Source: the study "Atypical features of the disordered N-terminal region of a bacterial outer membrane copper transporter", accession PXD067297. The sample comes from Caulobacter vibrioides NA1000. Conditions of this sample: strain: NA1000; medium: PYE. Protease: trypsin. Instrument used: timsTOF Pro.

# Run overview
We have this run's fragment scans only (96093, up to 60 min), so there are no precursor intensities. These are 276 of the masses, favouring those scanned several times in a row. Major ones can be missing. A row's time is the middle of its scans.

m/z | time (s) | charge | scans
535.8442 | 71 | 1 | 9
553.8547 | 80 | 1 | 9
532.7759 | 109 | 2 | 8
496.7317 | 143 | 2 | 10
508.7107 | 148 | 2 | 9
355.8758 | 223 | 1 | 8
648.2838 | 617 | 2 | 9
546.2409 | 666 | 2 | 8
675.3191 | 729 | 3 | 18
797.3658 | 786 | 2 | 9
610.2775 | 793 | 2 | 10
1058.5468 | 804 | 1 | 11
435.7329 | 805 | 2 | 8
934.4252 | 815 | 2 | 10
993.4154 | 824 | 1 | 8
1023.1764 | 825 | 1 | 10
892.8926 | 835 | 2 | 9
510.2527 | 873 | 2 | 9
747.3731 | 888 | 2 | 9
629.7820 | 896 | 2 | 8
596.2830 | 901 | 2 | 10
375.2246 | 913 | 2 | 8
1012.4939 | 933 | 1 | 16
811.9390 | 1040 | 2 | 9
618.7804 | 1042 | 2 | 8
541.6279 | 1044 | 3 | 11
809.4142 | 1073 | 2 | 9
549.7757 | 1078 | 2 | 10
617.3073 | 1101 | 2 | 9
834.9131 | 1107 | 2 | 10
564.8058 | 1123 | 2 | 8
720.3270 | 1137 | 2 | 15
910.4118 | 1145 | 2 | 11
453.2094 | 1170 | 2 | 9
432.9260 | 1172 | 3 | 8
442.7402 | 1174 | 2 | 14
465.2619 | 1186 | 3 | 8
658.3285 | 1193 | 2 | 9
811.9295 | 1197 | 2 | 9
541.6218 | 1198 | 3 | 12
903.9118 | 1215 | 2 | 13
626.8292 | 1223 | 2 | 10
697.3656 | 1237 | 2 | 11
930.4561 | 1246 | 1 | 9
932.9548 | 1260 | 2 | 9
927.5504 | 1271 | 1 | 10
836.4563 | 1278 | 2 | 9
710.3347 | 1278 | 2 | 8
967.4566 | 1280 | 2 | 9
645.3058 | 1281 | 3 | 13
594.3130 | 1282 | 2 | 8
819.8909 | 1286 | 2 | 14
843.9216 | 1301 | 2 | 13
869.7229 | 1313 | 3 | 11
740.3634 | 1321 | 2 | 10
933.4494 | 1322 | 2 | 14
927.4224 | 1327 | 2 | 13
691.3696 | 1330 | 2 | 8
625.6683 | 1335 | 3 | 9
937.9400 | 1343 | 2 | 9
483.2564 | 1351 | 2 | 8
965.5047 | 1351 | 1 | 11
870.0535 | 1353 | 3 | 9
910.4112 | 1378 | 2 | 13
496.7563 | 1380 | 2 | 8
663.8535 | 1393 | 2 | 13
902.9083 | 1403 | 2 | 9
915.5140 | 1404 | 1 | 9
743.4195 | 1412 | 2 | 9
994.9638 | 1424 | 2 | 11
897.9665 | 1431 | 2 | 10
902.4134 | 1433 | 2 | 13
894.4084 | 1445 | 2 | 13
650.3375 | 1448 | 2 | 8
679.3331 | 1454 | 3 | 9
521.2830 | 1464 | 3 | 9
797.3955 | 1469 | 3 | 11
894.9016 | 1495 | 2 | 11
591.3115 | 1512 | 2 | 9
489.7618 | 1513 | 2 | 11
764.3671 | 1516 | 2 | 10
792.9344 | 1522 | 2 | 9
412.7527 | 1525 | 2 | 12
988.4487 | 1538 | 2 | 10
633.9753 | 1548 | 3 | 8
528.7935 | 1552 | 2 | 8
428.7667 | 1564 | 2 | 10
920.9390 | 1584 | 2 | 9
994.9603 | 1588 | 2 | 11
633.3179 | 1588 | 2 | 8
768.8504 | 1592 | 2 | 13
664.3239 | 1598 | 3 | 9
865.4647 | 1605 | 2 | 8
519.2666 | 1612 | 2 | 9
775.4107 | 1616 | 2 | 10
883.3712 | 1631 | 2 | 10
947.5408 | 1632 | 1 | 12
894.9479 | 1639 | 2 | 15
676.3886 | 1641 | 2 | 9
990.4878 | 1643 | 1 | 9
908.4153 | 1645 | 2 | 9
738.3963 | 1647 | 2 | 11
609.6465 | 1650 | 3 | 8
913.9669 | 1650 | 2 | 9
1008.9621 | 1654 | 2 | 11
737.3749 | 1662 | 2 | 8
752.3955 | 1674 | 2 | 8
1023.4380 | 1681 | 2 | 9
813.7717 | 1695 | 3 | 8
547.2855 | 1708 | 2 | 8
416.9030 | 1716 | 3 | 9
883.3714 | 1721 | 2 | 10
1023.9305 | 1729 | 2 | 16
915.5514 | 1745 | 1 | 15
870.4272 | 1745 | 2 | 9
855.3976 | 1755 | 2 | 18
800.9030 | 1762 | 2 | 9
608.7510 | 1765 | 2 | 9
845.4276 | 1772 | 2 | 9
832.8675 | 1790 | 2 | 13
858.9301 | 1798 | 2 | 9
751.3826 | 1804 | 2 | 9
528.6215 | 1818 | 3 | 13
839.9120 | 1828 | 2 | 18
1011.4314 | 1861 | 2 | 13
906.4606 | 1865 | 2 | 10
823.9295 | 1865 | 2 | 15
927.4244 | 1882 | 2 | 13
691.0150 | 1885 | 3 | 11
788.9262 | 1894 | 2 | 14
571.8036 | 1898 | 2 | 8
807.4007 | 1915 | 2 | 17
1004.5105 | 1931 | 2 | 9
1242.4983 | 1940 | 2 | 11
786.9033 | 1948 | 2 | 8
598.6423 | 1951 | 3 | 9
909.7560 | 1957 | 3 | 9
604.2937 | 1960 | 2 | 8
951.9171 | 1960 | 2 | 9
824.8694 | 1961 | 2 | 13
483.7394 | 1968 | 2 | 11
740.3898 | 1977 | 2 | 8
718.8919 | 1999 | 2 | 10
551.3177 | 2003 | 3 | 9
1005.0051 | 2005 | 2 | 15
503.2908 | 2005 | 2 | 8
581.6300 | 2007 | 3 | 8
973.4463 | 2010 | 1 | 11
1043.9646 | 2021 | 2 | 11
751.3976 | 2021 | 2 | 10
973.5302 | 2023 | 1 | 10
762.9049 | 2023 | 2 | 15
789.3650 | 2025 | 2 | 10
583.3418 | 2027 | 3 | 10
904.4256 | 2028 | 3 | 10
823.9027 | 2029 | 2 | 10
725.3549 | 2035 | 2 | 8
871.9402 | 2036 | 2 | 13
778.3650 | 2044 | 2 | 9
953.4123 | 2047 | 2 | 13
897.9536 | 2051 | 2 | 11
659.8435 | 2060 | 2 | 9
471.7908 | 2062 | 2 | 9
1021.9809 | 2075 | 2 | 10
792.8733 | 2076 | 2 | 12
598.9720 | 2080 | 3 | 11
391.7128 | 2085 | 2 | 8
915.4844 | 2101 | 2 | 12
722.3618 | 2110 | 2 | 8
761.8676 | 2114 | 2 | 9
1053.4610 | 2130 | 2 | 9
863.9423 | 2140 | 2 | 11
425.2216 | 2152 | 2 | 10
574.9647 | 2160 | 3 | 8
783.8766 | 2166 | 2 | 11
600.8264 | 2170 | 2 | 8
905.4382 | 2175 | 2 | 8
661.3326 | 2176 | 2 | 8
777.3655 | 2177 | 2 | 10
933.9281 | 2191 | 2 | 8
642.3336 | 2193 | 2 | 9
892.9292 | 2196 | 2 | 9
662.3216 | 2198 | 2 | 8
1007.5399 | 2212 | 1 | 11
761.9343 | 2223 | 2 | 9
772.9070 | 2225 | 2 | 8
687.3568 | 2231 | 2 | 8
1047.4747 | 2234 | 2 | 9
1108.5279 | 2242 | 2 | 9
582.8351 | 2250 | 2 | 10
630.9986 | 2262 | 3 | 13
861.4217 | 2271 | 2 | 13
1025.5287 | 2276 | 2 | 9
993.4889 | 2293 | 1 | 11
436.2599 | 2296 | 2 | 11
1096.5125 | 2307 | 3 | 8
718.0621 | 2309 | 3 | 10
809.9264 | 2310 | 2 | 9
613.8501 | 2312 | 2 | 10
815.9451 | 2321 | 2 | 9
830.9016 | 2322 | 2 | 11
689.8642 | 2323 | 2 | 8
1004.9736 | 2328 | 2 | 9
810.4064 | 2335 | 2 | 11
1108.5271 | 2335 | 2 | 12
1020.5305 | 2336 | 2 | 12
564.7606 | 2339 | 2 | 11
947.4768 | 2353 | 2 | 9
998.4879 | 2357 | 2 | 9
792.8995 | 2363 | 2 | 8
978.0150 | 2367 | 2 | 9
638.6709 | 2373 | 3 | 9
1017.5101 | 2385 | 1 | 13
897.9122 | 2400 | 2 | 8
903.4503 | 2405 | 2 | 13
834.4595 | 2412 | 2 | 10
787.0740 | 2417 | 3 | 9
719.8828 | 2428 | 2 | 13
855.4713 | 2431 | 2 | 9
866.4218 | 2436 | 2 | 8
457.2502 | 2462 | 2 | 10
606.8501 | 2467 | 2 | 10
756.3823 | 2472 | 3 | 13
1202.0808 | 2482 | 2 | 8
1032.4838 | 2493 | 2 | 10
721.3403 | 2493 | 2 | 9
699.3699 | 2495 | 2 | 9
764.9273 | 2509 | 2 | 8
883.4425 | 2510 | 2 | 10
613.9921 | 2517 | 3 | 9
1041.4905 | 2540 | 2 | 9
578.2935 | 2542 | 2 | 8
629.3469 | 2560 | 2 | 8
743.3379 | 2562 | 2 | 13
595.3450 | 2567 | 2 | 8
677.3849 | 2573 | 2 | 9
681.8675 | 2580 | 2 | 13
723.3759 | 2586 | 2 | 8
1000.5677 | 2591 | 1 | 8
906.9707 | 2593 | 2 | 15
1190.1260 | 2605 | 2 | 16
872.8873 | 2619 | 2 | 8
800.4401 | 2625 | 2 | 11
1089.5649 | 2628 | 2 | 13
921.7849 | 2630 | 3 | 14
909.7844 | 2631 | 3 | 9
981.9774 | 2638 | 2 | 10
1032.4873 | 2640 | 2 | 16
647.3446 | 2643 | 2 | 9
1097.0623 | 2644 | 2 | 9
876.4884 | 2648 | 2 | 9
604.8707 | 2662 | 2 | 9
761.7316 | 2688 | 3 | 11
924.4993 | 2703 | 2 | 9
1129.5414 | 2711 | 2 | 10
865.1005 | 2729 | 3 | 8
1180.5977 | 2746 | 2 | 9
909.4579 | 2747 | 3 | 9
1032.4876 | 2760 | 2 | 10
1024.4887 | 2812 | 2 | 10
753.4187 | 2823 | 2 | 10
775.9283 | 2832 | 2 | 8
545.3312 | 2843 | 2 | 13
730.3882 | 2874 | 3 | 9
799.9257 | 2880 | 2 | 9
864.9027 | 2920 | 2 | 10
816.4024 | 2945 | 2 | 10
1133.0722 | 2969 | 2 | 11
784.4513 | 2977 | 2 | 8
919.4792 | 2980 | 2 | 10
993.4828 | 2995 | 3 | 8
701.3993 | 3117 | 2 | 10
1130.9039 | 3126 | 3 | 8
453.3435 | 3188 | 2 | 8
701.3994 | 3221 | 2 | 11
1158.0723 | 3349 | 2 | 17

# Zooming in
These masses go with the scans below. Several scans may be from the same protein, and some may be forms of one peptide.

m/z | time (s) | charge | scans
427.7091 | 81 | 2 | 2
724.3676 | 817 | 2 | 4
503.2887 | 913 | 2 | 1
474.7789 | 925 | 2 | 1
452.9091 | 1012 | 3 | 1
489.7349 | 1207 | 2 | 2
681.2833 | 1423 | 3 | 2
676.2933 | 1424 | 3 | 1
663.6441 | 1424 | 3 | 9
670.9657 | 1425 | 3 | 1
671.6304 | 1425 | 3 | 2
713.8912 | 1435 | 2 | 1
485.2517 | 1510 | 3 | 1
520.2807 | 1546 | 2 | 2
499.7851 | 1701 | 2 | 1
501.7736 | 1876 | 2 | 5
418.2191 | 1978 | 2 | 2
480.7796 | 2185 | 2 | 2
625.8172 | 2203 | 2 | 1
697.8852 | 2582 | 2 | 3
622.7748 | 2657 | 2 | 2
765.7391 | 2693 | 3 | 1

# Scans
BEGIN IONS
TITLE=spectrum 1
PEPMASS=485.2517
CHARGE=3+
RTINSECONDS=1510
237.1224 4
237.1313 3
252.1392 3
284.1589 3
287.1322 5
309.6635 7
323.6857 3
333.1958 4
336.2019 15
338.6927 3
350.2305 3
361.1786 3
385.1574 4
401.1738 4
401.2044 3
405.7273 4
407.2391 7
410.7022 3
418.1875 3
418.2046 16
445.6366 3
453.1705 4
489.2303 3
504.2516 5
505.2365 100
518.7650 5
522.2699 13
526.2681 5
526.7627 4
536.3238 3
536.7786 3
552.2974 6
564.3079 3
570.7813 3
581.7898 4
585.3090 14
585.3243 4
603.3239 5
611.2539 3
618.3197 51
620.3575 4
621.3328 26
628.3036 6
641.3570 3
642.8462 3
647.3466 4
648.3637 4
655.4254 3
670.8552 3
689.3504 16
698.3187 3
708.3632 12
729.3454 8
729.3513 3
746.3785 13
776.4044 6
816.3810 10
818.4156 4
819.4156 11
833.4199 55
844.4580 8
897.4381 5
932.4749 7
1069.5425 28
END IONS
Marked peaks:
287.13  y2-NH3
309.66  y5^2
336.20  internal VHV
401.17  y3-NH3
407.24  internal GLVH
418.20  y3
504.25  b5-H2O
505.24  y4
518.77  b10^2
522.27  b5
526.27  y9-H2O^2
526.76  y9-NH3^2
603.32  b6-H2O
618.32  y5
621.33  b6
641.36  y11^2
708.36  b7
729.35  y6-NH3
746.38  y6
816.38  y7-NH3
818.42  b8-H2O
819.42  b8-NH3
833.42  y7
932.47  y8
1069.54  y9
Sequence: DGLVHVSQISNER
Probability correct: 99%
Source protein: Polyribonucleotide nucleotidyltransferase (pnp, B8GWZ0)

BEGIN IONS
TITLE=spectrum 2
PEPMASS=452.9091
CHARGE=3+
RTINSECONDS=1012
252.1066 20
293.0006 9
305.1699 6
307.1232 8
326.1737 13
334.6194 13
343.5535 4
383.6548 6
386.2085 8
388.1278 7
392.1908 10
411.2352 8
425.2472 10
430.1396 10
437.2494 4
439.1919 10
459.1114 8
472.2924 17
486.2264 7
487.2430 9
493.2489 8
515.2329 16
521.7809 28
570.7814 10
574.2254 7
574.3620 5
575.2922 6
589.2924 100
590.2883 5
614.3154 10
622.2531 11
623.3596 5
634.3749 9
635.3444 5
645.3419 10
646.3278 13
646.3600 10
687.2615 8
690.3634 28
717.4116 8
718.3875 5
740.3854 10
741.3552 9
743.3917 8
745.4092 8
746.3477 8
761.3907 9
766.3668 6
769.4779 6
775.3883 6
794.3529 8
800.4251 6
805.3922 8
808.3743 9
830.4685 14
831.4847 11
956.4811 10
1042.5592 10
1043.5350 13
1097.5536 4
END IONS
Marked peaks: none made
Sequence: none found

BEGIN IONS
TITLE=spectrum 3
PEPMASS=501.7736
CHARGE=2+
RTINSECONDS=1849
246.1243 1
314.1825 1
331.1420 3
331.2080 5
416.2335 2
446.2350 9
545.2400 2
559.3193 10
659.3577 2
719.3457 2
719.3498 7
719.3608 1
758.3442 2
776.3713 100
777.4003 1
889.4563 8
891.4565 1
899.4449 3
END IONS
Marked peaks:
719.35  y6
758.34  y7-H2O
776.37  y7
889.46  y8
Sequence: LLGFDD(-h2o)RGK
Probability correct: 15%
Close rivals: LLGFD(-h2o)DRGK [15%]
Same sequence; the site is what is uncertain.
Source protein: Polyribonucleotide nucleotidyltransferase (pnp, B8GWZ0), if the peptide is right

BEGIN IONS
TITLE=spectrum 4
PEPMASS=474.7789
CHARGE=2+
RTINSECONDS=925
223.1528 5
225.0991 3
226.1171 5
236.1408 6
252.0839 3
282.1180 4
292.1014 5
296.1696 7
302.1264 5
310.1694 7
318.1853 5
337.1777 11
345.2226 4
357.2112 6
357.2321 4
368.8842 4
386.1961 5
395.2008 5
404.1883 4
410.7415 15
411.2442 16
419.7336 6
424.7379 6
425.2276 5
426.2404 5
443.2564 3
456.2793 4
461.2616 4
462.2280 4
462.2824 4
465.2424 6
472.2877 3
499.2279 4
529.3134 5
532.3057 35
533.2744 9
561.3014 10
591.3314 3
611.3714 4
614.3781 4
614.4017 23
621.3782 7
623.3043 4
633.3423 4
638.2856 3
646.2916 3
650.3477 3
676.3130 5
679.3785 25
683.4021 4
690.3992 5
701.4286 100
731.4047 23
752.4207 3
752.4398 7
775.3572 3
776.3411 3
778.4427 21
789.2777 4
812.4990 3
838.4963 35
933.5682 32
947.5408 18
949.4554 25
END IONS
Marked peaks:
443.26  y4-H2O
532.31  y5
679.38  y6
731.40  b7
778.44  y7
Sequence: VAVFAKDAK
Probability correct: 95%
Source protein: Large ribosomal subunit protein uL1 (rplA, B8H0P3)

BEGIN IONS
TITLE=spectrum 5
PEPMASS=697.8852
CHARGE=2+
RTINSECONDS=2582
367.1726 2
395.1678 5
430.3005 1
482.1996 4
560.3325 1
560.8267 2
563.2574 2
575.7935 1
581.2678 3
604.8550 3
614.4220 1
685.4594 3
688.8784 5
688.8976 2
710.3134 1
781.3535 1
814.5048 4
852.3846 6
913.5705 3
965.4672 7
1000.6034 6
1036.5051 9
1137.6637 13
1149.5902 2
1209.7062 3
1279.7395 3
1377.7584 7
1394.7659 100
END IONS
Marked peaks:
367.17  a4
395.17  b4
430.30  y4
482.20  b5
560.33  y11-H2O^2
560.83  y11-NH3^2
563.26  b6-H2O
581.27  b6
604.86  y12^2
614.42  y6
685.46  y7
688.88  prec-H2O^2
710.31  b7
781.35  b8
814.50  y8
852.38  b9
913.57  y9
965.47  b10
1000.60  y10
1036.51  b11
1137.66  y11
1149.59  b12
1279.74  y13
1394.77  prec
Sequence: DAAHSVEAAIALVK
Probability correct: 99%
Source protein: Large ribosomal subunit protein uL1 (rplA, B8H0P3)

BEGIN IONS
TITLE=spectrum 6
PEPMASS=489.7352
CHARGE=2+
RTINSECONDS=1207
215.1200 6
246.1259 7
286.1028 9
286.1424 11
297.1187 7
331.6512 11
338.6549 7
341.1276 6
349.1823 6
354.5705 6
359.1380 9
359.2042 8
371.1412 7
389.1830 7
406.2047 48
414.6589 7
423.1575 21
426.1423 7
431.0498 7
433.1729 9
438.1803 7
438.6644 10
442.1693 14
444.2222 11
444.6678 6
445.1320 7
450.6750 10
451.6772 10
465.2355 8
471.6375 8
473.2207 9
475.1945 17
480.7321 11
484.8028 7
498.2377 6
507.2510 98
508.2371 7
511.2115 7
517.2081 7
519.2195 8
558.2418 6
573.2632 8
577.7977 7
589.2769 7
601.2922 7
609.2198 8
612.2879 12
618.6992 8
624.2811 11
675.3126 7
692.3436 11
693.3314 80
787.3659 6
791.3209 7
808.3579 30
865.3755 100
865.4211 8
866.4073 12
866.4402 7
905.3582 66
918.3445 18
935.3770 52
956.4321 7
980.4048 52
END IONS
Marked peaks:
286.14  b3
338.65  y6-NH3^2
349.18  y3
406.20  y4
480.73  prec-H2O^2
507.25  y5
573.26  b5
675.31  y6-H2O
693.33  y6
808.36  y7
865.38  y8
Sequence: LGDWTGSSR
Probability correct: 99%
Source protein: Stalk cross-band protein StpB (stpB, A0A0H3CAY8)

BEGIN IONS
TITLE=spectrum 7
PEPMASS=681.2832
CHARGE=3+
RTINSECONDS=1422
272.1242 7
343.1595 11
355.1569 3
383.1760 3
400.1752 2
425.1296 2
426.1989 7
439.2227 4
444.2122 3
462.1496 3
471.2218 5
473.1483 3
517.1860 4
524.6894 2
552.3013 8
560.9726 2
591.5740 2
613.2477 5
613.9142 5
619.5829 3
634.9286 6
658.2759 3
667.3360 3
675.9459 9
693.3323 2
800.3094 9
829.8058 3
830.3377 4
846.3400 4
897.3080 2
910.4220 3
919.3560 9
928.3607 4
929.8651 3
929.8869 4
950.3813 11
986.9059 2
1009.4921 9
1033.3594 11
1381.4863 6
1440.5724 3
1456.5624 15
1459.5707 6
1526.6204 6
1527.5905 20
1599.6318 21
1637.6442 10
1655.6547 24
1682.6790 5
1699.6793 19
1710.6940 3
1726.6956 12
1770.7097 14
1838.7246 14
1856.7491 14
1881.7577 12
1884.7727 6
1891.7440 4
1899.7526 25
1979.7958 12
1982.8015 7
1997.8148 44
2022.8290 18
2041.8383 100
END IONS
Marked peaks:
272.12  b3
343.16  b4
383.18  y6-NH3^2
426.20  b5-H2O
439.22  y3
444.21  b5
517.19  b11^2
552.30  y4
667.34  y5
910.42  y8
950.38  y18^2
1009.49  y9
1033.36  b11
1456.56  y13
1527.59  y14
1682.68  y16-NH3
1699.68  y16
1770.71  y17
1881.76  y18-H2O
1899.75  y18
2041.84  prec
Sequence: AAEATAAGAEHVGADDLYEK + an iron(III) ion in place of three protons (+52.911 Da) (site open)
Probability correct: 90%
Source protein: Large ribosomal subunit protein uL1 (rplA, B8H0P3)

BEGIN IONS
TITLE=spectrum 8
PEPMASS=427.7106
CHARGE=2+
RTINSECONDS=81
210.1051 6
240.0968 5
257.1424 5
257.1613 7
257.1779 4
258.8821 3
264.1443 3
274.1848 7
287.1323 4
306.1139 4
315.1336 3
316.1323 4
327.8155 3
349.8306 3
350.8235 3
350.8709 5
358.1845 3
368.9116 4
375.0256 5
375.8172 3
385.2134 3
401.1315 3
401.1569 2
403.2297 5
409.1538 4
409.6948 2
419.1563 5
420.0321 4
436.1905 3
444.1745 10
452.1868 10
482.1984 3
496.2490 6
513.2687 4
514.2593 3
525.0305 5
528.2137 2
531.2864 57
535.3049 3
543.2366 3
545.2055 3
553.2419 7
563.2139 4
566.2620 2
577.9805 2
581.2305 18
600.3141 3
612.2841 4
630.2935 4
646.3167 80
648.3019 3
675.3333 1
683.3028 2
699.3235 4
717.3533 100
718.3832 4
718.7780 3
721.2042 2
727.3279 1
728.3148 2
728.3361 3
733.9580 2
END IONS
Marked peaks:
257.16  y2-NH3
274.18  y2
306.11  b3-H2O
403.23  y3
444.17  internal ADQQ(deam)
452.19  b4
514.26  y4-NH3
531.29  y4
563.21  b5-H2O
581.23  b5
646.32  y5
717.35  y6
Sequence: HADQQ(deam)VR
Probability correct: 99%
Source protein: Large ribosomal subunit protein uL1 (rplA, B8H0P3)

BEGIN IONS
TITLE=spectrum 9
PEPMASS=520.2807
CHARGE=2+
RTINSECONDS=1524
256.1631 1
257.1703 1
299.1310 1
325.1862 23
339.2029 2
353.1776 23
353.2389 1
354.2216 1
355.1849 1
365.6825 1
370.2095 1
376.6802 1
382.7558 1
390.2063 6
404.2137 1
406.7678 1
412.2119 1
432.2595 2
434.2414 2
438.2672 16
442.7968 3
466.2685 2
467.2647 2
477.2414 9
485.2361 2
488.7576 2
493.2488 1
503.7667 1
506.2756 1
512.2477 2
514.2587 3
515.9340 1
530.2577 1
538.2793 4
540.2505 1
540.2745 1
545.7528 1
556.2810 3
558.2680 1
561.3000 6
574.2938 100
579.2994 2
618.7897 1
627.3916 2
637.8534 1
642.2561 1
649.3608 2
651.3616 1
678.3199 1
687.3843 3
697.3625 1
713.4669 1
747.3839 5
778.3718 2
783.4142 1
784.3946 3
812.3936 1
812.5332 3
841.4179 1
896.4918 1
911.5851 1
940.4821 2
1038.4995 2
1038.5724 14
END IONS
Marked peaks:
256.16  b3
325.19  a4
353.18  b4
390.21  y4
438.27  a5
466.27  b5
477.24  y5
556.28  y6-H2O
574.29  y6
687.38  y7
784.39  y8
Sequence: GVVN(-nh3)LPSGTGR
Probability correct: 65%
Source protein: Large ribosomal subunit protein uL1 (rplA, B8H0P3), if the peptide is right

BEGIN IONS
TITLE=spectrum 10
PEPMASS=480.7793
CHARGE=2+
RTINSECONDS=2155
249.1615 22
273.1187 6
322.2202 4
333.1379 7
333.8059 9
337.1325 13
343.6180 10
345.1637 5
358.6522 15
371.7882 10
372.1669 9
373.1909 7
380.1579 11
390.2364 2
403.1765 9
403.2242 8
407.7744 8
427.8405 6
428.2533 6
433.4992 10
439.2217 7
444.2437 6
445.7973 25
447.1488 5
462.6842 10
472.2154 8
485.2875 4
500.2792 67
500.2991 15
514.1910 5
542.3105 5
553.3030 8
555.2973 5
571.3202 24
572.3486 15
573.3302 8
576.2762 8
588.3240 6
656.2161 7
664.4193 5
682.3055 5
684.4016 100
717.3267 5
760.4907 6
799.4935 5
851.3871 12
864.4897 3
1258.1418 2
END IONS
Marked peaks:
249.16  a2
273.12  y2-NH3
390.24  b3
403.22  y3
500.28  y4
553.30  y5-H2O
571.32  y5
684.40  y6
Sequence: YILAPLDR
Probability correct: 99%
Source protein: Formamidopyrimidine-DNA glycosylase (mutM, B8GVY4)

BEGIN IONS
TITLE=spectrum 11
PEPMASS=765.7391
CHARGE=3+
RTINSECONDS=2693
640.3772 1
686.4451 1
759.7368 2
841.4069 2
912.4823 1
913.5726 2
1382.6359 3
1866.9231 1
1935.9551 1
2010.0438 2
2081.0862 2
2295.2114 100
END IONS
Marked peaks:
640.38  y13^2
759.74  prec-H2O^3
841.41  b16^2
912.48  y18^2
913.57  y9
1382.64  b13
2010.04  y19
2081.09  y20
2295.21  prec
Sequence: ITAWTGDRDAAHSVEAAIALVK
Probability correct: 90%
Source protein: Large ribosomal subunit protein uL1 (rplA, B8H0P3)

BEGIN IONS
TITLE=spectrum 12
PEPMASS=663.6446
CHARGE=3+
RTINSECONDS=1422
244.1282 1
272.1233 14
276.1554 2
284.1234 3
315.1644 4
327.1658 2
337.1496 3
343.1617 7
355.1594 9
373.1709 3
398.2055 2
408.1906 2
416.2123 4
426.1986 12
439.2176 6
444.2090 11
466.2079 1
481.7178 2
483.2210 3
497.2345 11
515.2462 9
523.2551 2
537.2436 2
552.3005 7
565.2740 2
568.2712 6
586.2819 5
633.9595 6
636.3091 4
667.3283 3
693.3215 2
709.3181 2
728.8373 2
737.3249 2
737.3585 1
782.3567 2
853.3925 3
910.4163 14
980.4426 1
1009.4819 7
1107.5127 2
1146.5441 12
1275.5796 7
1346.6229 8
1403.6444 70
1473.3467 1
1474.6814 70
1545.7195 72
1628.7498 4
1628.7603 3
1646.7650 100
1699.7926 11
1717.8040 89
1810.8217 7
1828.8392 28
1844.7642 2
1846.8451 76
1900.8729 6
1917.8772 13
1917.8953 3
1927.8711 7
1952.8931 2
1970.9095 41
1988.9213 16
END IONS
Against scan 7, the neutral mass is about 52.92 Da lighter. Recurring here: scan 7's b3, b4, b5, y3, y4, y5, y8 and y9. Shifted by that mass: scan 7's b11 to 980.44, y13 to 1403.64, y14 to 1474.68, y16 to 1646.77, y17 to 1717.80.
Marked peaks:
244.13  a3
272.12  b3
276.16  y2
315.16  a4
343.16  b4
373.17  internal AEAT
416.21  a5
426.20  b5-H2O
439.22  y3
444.21  b5
481.72  b11-H2O^2
497.23  b6-H2O
515.25  b6
552.30  y4
568.27  b7-H2O
586.28  b7
667.33  y5
693.32  y13-H2O^2
728.84  y14-H2O^2
782.36  y6
853.39  y7
910.42  y8
980.44  b11
1009.48  y9
1146.54  y10
1275.58  y11
1346.62  y12
1403.64  y13
1474.68  y14
1545.72  y15
1628.76  y16-H2O
1646.77  y16
1699.79  y17-H2O
1717.80  y17
1828.84  y18-H2O
1846.85  y18
1917.88  y19
1988.92  prec
Sequence: AAEATAAGAEHVGADDLYEK
Probability correct: 99%
Source protein: Large ribosomal subunit protein uL1 (rplA, B8H0P3)

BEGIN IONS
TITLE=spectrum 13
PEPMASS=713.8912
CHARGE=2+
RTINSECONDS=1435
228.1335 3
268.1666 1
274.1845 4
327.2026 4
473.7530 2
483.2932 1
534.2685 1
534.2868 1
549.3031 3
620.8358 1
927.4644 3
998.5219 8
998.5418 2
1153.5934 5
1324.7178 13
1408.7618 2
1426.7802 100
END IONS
Marked peaks:
274.18  y2
483.29  b5
927.46  y9-NH3
1153.59  b12
1426.78  prec
Sequence: GVVNLPSGTGRDVR
Probability correct: 60%
Source protein: Large ribosomal subunit protein uL1 (rplA, B8H0P3), if the peptide is right

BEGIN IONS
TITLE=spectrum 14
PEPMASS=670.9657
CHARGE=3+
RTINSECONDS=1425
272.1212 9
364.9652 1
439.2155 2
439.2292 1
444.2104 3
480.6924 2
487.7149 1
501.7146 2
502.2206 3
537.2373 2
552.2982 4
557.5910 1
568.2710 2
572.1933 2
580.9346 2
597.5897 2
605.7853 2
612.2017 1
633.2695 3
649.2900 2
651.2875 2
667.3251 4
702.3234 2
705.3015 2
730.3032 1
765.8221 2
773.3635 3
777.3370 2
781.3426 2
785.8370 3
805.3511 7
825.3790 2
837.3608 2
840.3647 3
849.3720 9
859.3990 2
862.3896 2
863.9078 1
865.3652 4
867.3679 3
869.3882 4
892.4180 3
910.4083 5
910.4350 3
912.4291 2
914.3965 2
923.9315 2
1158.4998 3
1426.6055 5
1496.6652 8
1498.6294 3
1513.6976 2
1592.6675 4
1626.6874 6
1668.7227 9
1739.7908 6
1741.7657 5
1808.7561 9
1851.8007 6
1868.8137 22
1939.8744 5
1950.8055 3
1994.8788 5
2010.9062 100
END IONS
Relative to scan 12, this peptide measures about 21.96 Da heavier. The peaks in common include that scan's b3, b5, y3, y4, y5 and y8. Moved by the same mass: that scan's y14 to 1496.67, y16 to 1668.72, y17 to 1739.79, y18 to 1868.81, y19 to 1939.87.
Marked peaks:
272.12  b3
439.22  y3
444.21  b5
501.71  b11^2
552.30  y4
568.27  b7-H2O
649.29  y11^2
667.33  y5
730.30  b16^2
837.36  a10
865.37  b10
892.42  y8-H2O
910.41  y8
1158.50  b13
1496.67  y14
1668.72  y16
1739.79  y17
1851.80  y18-NH3
1868.81  y18
1939.87  y19
Sequence: AAEATAAGAEHVGADDLYEK with a sodium ion in place of a proton (+21.982 Da) (unlocalised)
Probability correct: 90%
Source protein: Large ribosomal subunit protein uL1 (rplA, B8H0P3)

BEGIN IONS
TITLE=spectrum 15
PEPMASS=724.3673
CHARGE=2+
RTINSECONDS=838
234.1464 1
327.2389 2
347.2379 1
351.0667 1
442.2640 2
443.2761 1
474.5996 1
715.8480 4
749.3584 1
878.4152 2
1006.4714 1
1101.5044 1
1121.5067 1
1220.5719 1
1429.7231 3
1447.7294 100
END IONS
Marked peaks:
234.15  y2
327.24  b3
442.26  b4
715.85  prec-NH3^2
749.36  y7
878.42  y8
1006.47  y9
1101.50  b10
1121.51  y10
1220.57  y11
1447.73  prec
Sequence: KVVDQETGEDLSK
Probability correct: 90%
Source protein: Polyribonucleotide nucleotidyltransferase (pnp, B8GWZ0)

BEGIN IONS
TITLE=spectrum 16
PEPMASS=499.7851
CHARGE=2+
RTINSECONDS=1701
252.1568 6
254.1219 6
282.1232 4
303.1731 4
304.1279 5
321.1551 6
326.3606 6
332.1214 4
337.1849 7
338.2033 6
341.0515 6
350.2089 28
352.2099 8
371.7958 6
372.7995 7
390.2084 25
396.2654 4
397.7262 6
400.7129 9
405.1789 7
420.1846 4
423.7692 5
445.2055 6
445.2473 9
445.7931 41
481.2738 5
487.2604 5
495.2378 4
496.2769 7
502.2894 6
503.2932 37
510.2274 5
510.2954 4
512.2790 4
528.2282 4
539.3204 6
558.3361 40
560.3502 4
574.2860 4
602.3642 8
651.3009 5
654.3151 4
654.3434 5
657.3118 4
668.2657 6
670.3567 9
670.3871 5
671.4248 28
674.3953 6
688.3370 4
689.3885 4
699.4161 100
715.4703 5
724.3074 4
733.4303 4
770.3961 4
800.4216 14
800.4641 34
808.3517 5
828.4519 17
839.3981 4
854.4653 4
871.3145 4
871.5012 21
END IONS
Marked peaks:
303.17  y3
350.21  y7^2
390.21  y4
496.28  b5
503.29  y5
602.36  y6
699.42  y7
828.45  y8
Sequence: GLEPVLSGAR
Probability correct: 99%
Source protein: Formamidopyrimidine-DNA glycosylase (mutM, B8GVY4)

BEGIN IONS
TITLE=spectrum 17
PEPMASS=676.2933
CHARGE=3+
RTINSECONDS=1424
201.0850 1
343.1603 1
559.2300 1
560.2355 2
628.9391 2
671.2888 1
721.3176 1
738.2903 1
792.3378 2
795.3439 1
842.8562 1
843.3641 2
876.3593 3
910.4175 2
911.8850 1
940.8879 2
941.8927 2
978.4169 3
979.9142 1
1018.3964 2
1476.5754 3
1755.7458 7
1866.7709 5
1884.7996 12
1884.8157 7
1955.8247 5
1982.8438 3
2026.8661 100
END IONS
Against scan 12, the neutral mass is about 37.95 Da heavier. Recurring here: that scan's b4 and y8. Moved by the same mass: scan 12's b11 to 1018.40, y17 to 1755.75, y18 to 1884.80, y19 to 1955.82.
Marked peaks:
343.16  b4
559.23  b12^2
628.94  y18^3
738.29  b16^2
792.34  y15^2
842.86  y16^2
843.36  y16^2 13C
876.36  b18^2
910.42  y8
940.89  b19^2
978.42  y19^2
1018.40  b11
1755.75  y17
1866.77  y18-H2O
1884.80  y18
1955.82  y19
2026.87  prec
Sequence: AAEATAAGAEHVGADDLYEK, carrying a calcium ion in place of two protons (+37.947 Da) at an undetermined site
Probability correct: 90%
Source protein: Large ribosomal subunit protein uL1 (rplA, B8H0P3)

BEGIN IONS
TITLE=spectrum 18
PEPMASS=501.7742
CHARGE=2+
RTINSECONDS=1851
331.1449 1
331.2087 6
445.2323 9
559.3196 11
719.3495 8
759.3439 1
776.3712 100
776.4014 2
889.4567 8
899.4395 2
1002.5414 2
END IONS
Marked peaks:
445.23  y8^2
719.35  y6
759.34  y7-NH3
776.37  y7
889.46  y8
1002.54  prec
Sequence: LLGFDD(-h2o)RGK
Probability correct: 20%
Close rivals: LLGFD(-h2o)DRGK [15%]
Same sequence; the site is what is uncertain.
Source protein: Polyribonucleotide nucleotidyltransferase (pnp, B8GWZ0), if the peptide is right

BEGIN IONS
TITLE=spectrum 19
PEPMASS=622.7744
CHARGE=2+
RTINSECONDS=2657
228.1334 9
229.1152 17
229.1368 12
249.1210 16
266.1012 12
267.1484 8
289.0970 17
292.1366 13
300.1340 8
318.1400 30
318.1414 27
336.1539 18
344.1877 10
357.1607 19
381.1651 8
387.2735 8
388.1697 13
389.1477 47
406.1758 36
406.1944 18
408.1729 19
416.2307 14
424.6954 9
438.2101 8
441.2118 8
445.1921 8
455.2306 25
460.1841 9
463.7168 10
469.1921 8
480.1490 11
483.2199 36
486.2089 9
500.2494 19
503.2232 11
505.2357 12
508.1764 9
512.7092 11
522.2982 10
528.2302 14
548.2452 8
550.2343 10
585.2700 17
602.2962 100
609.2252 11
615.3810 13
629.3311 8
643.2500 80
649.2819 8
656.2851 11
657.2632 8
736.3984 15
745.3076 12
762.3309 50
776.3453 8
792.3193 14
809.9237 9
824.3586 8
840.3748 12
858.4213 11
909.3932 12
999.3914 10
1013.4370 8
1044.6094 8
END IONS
Marked peaks:
228.13  y2-H2O
229.12  y2-NH3
249.12  internal TF
289.10  internal C(cam)Q
318.14  b3-H2O
336.15  b3
389.15  y3-NH3
406.18  y3
483.22  b4
505.24  y4
585.27  y5-NH3
602.30  y5
643.25  b5
745.31  y6-NH3
762.33  y6
909.39  y7
999.39  b8
Sequence: STFFC(cam)PVC(cam)QV
Probability correct: 99%
Source protein: Formamidopyrimidine-DNA glycosylase (mutM, B8GVY4)

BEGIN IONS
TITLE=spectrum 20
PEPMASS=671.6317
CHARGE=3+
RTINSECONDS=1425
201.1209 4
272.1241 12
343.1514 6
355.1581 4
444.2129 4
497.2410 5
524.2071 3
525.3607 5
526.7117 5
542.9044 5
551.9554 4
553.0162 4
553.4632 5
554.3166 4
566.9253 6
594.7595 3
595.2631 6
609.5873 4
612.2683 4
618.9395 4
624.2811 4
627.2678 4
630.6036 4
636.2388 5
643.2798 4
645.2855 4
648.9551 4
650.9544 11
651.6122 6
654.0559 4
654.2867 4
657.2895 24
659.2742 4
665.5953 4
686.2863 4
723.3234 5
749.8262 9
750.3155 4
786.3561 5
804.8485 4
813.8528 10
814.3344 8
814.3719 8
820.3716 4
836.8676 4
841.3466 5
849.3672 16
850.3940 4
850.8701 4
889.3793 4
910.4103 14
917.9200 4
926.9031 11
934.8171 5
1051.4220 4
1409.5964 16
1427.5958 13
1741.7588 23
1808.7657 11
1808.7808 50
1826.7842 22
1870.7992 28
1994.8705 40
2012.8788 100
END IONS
Marked peaks:
272.12  b3
444.21  b5
497.24  b6-H2O
749.83  y14^2
910.41  y8
926.90  y18-H2O^2
1409.60  y13-H2O
1427.60  y13
1741.76  y17
1870.80  y18
2012.88  prec
Sequence: AAEATAAGAEHVGADDLYEK with an aluminium ion in place of three protons (+23.958 Da); the site is not settled
Probability correct: 40%
Source protein: Large ribosomal subunit protein uL1 (rplA, B8H0P3), if the peptide is right

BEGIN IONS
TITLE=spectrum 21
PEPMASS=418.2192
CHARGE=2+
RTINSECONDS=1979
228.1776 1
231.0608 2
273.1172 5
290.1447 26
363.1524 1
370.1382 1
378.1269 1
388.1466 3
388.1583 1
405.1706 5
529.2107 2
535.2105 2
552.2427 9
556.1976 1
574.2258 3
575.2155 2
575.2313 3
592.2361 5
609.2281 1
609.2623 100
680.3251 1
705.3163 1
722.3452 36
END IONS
Marked peaks:
231.06  internal DD
273.12  y2-NH3
290.14  y2
378.13  internal FDD
388.15  y3-NH3
405.17  y3
535.21  y4-NH3
552.24  y4
592.24  y5-NH3
609.26  y5
705.32  y6-NH3
722.35  y6
Sequence: LLGFDDR
Probability correct: 99%
Source protein: Polyribonucleotide nucleotidyltransferase (pnp, B8GWZ0)

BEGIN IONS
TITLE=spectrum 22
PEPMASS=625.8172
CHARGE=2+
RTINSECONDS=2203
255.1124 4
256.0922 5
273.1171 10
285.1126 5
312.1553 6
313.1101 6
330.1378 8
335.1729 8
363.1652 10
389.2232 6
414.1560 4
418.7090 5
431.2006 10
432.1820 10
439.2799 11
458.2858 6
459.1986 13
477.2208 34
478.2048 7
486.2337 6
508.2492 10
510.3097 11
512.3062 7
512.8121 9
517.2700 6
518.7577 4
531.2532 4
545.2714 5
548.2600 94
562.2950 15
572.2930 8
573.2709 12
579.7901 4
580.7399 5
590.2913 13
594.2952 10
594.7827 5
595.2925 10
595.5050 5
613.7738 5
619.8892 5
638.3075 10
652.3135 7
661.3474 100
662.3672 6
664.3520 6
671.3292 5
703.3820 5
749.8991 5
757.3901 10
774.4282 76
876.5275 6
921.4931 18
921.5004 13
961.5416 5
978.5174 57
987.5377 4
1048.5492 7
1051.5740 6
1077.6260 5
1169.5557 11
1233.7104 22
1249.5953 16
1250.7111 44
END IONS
Marked peaks:
255.11  b3-H2O
256.09  b3-NH3
273.12  b3
313.11  b4-NH3
330.14  b4
363.17  internal SAGF
459.20  b5-H2O
477.22  y4
548.26  y5
562.30  a6
572.29  b6-H2O
573.27  b6-NH3
590.29  b6
661.35  y6
703.38  b7
757.39  b8-NH3
774.43  b8
921.50  y8
978.52  y9
Sequence: NSAGFIIAGMNR
Probability correct: 90%
Source protein: Stalk cross-band protein StpB (stpB, A0A0H3CAY8)

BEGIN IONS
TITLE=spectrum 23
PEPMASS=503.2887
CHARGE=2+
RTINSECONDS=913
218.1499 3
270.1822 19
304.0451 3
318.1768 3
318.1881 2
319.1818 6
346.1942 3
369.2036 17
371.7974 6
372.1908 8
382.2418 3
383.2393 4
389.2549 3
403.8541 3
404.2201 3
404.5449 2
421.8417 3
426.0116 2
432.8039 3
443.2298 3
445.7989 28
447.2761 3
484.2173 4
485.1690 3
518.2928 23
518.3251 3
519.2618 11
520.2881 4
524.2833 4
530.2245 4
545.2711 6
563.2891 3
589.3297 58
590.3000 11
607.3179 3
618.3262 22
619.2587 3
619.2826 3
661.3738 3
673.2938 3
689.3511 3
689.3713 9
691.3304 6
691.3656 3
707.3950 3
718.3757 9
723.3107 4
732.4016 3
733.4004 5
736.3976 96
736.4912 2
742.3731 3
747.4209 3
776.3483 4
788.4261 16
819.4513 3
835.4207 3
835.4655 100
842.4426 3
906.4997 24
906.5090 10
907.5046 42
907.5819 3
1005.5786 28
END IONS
Relative to scan 4, the neutral mass is about 57.02 Da heavier. Shifted by that mass: scan 4's b7 to 788.43, y5 to 589.33, y6 to 736.40, y7 to 835.47.
Marked peaks:
218.15  y2
270.18  b3
518.29  y4
589.33  y5
736.40  y6
788.43  b7
835.47  y7
842.44  b8-NH3
906.50  y8
Sequence: VAVFAK(cam)DAK
Probability correct: 70%
Close rivals: VAVFAKD(cam)AK [5%]
Same sequence; the site is what is uncertain.
Source protein: Large ribosomal subunit protein uL1 (rplA, B8H0P3), if the peptide is right

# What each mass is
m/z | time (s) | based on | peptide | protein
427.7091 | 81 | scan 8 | HADQQ(deam)VR | rplA
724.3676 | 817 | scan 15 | KVVDQETGEDLSK | pnp
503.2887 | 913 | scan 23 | VAVFAK(cam)DAK (uncertain) | rplA, if the peptide is right
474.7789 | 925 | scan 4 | VAVFAKDAK | rplA
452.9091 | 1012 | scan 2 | unassigned | -
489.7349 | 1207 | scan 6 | LGDWTGSSR | stpB
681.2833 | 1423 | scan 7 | AAEATAAGAEHVGADDLYEK plus an iron(III) ion in place of three protons (+52.911 Da), site not determined | rplA
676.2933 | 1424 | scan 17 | AAEATAAGAEHVGADDLYEK with a calcium ion in place of two protons (+37.947 Da) (unlocalised) | rplA
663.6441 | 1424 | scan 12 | AAEATAAGAEHVGADDLYEK | rplA
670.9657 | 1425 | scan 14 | AAEATAAGAEHVGADDLYEK and a sodium ion in place of a proton (+21.982 Da), position not fixed by the fragments | rplA
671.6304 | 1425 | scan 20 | AAEATAAGAEHVGADDLYEK + an aluminium ion in place of three protons (+23.958 Da) (site open) (only a guess) | rplA, if the peptide is right
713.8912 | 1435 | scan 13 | GVVNLPSGTGRDVR (uncertain) | rplA, if the peptide is right
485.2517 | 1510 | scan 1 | DGLVHVSQISNER | pnp
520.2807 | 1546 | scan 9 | GVVN(-nh3)LPSGTGR (uncertain) | rplA, if the peptide is right
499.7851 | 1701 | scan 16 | GLEPVLSGAR | mutM
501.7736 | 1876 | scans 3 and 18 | LLGFDD(-h2o)RGK (only a guess) | pnp, if the peptide is right
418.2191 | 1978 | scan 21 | LLGFDDR | pnp
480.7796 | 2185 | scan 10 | YILAPLDR | mutM
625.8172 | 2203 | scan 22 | NSAGFIIAGMNR | stpB
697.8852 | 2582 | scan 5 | DAAHSVEAAIALVK | rplA
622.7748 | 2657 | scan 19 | STFFC(cam)PVC(cam)QV | mutM
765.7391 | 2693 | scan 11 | ITAWTGDRDAAHSVEAAIALVK | rplA

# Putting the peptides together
- Scans 1, 15 and 21: 3 peptides of Polyribonucleotide nucleotidyltransferase (pnp, B8GWZ0). These scans cover residues 648-660, 678-684 and 692-704 of its 712 residues. Scans 3 and 18 may belong here too.
- Scans 4, 5, 7, 8, 11, 12, 14 and 17: 5 peptides of Large ribosomal subunit protein uL1 (rplA, B8H0P3). These scans cover residues 8-29, 52-58 and 73-101 of its 229 residues. Scans 9, 13, 20 and 23 may belong here too.
- Scans 6 and 22: 2 peptides of Stalk cross-band protein StpB (stpB, A0A0H3CAY8). These scans cover residues 271-279 and 282-293 of its 474 residues.
- Scans 10, 16 and 19: 3 peptides of Formamidopyrimidine-DNA glycosylase (mutM, B8GVY4). These scans cover residues 13-22, 59-66 and 278-287 of its 287 residues.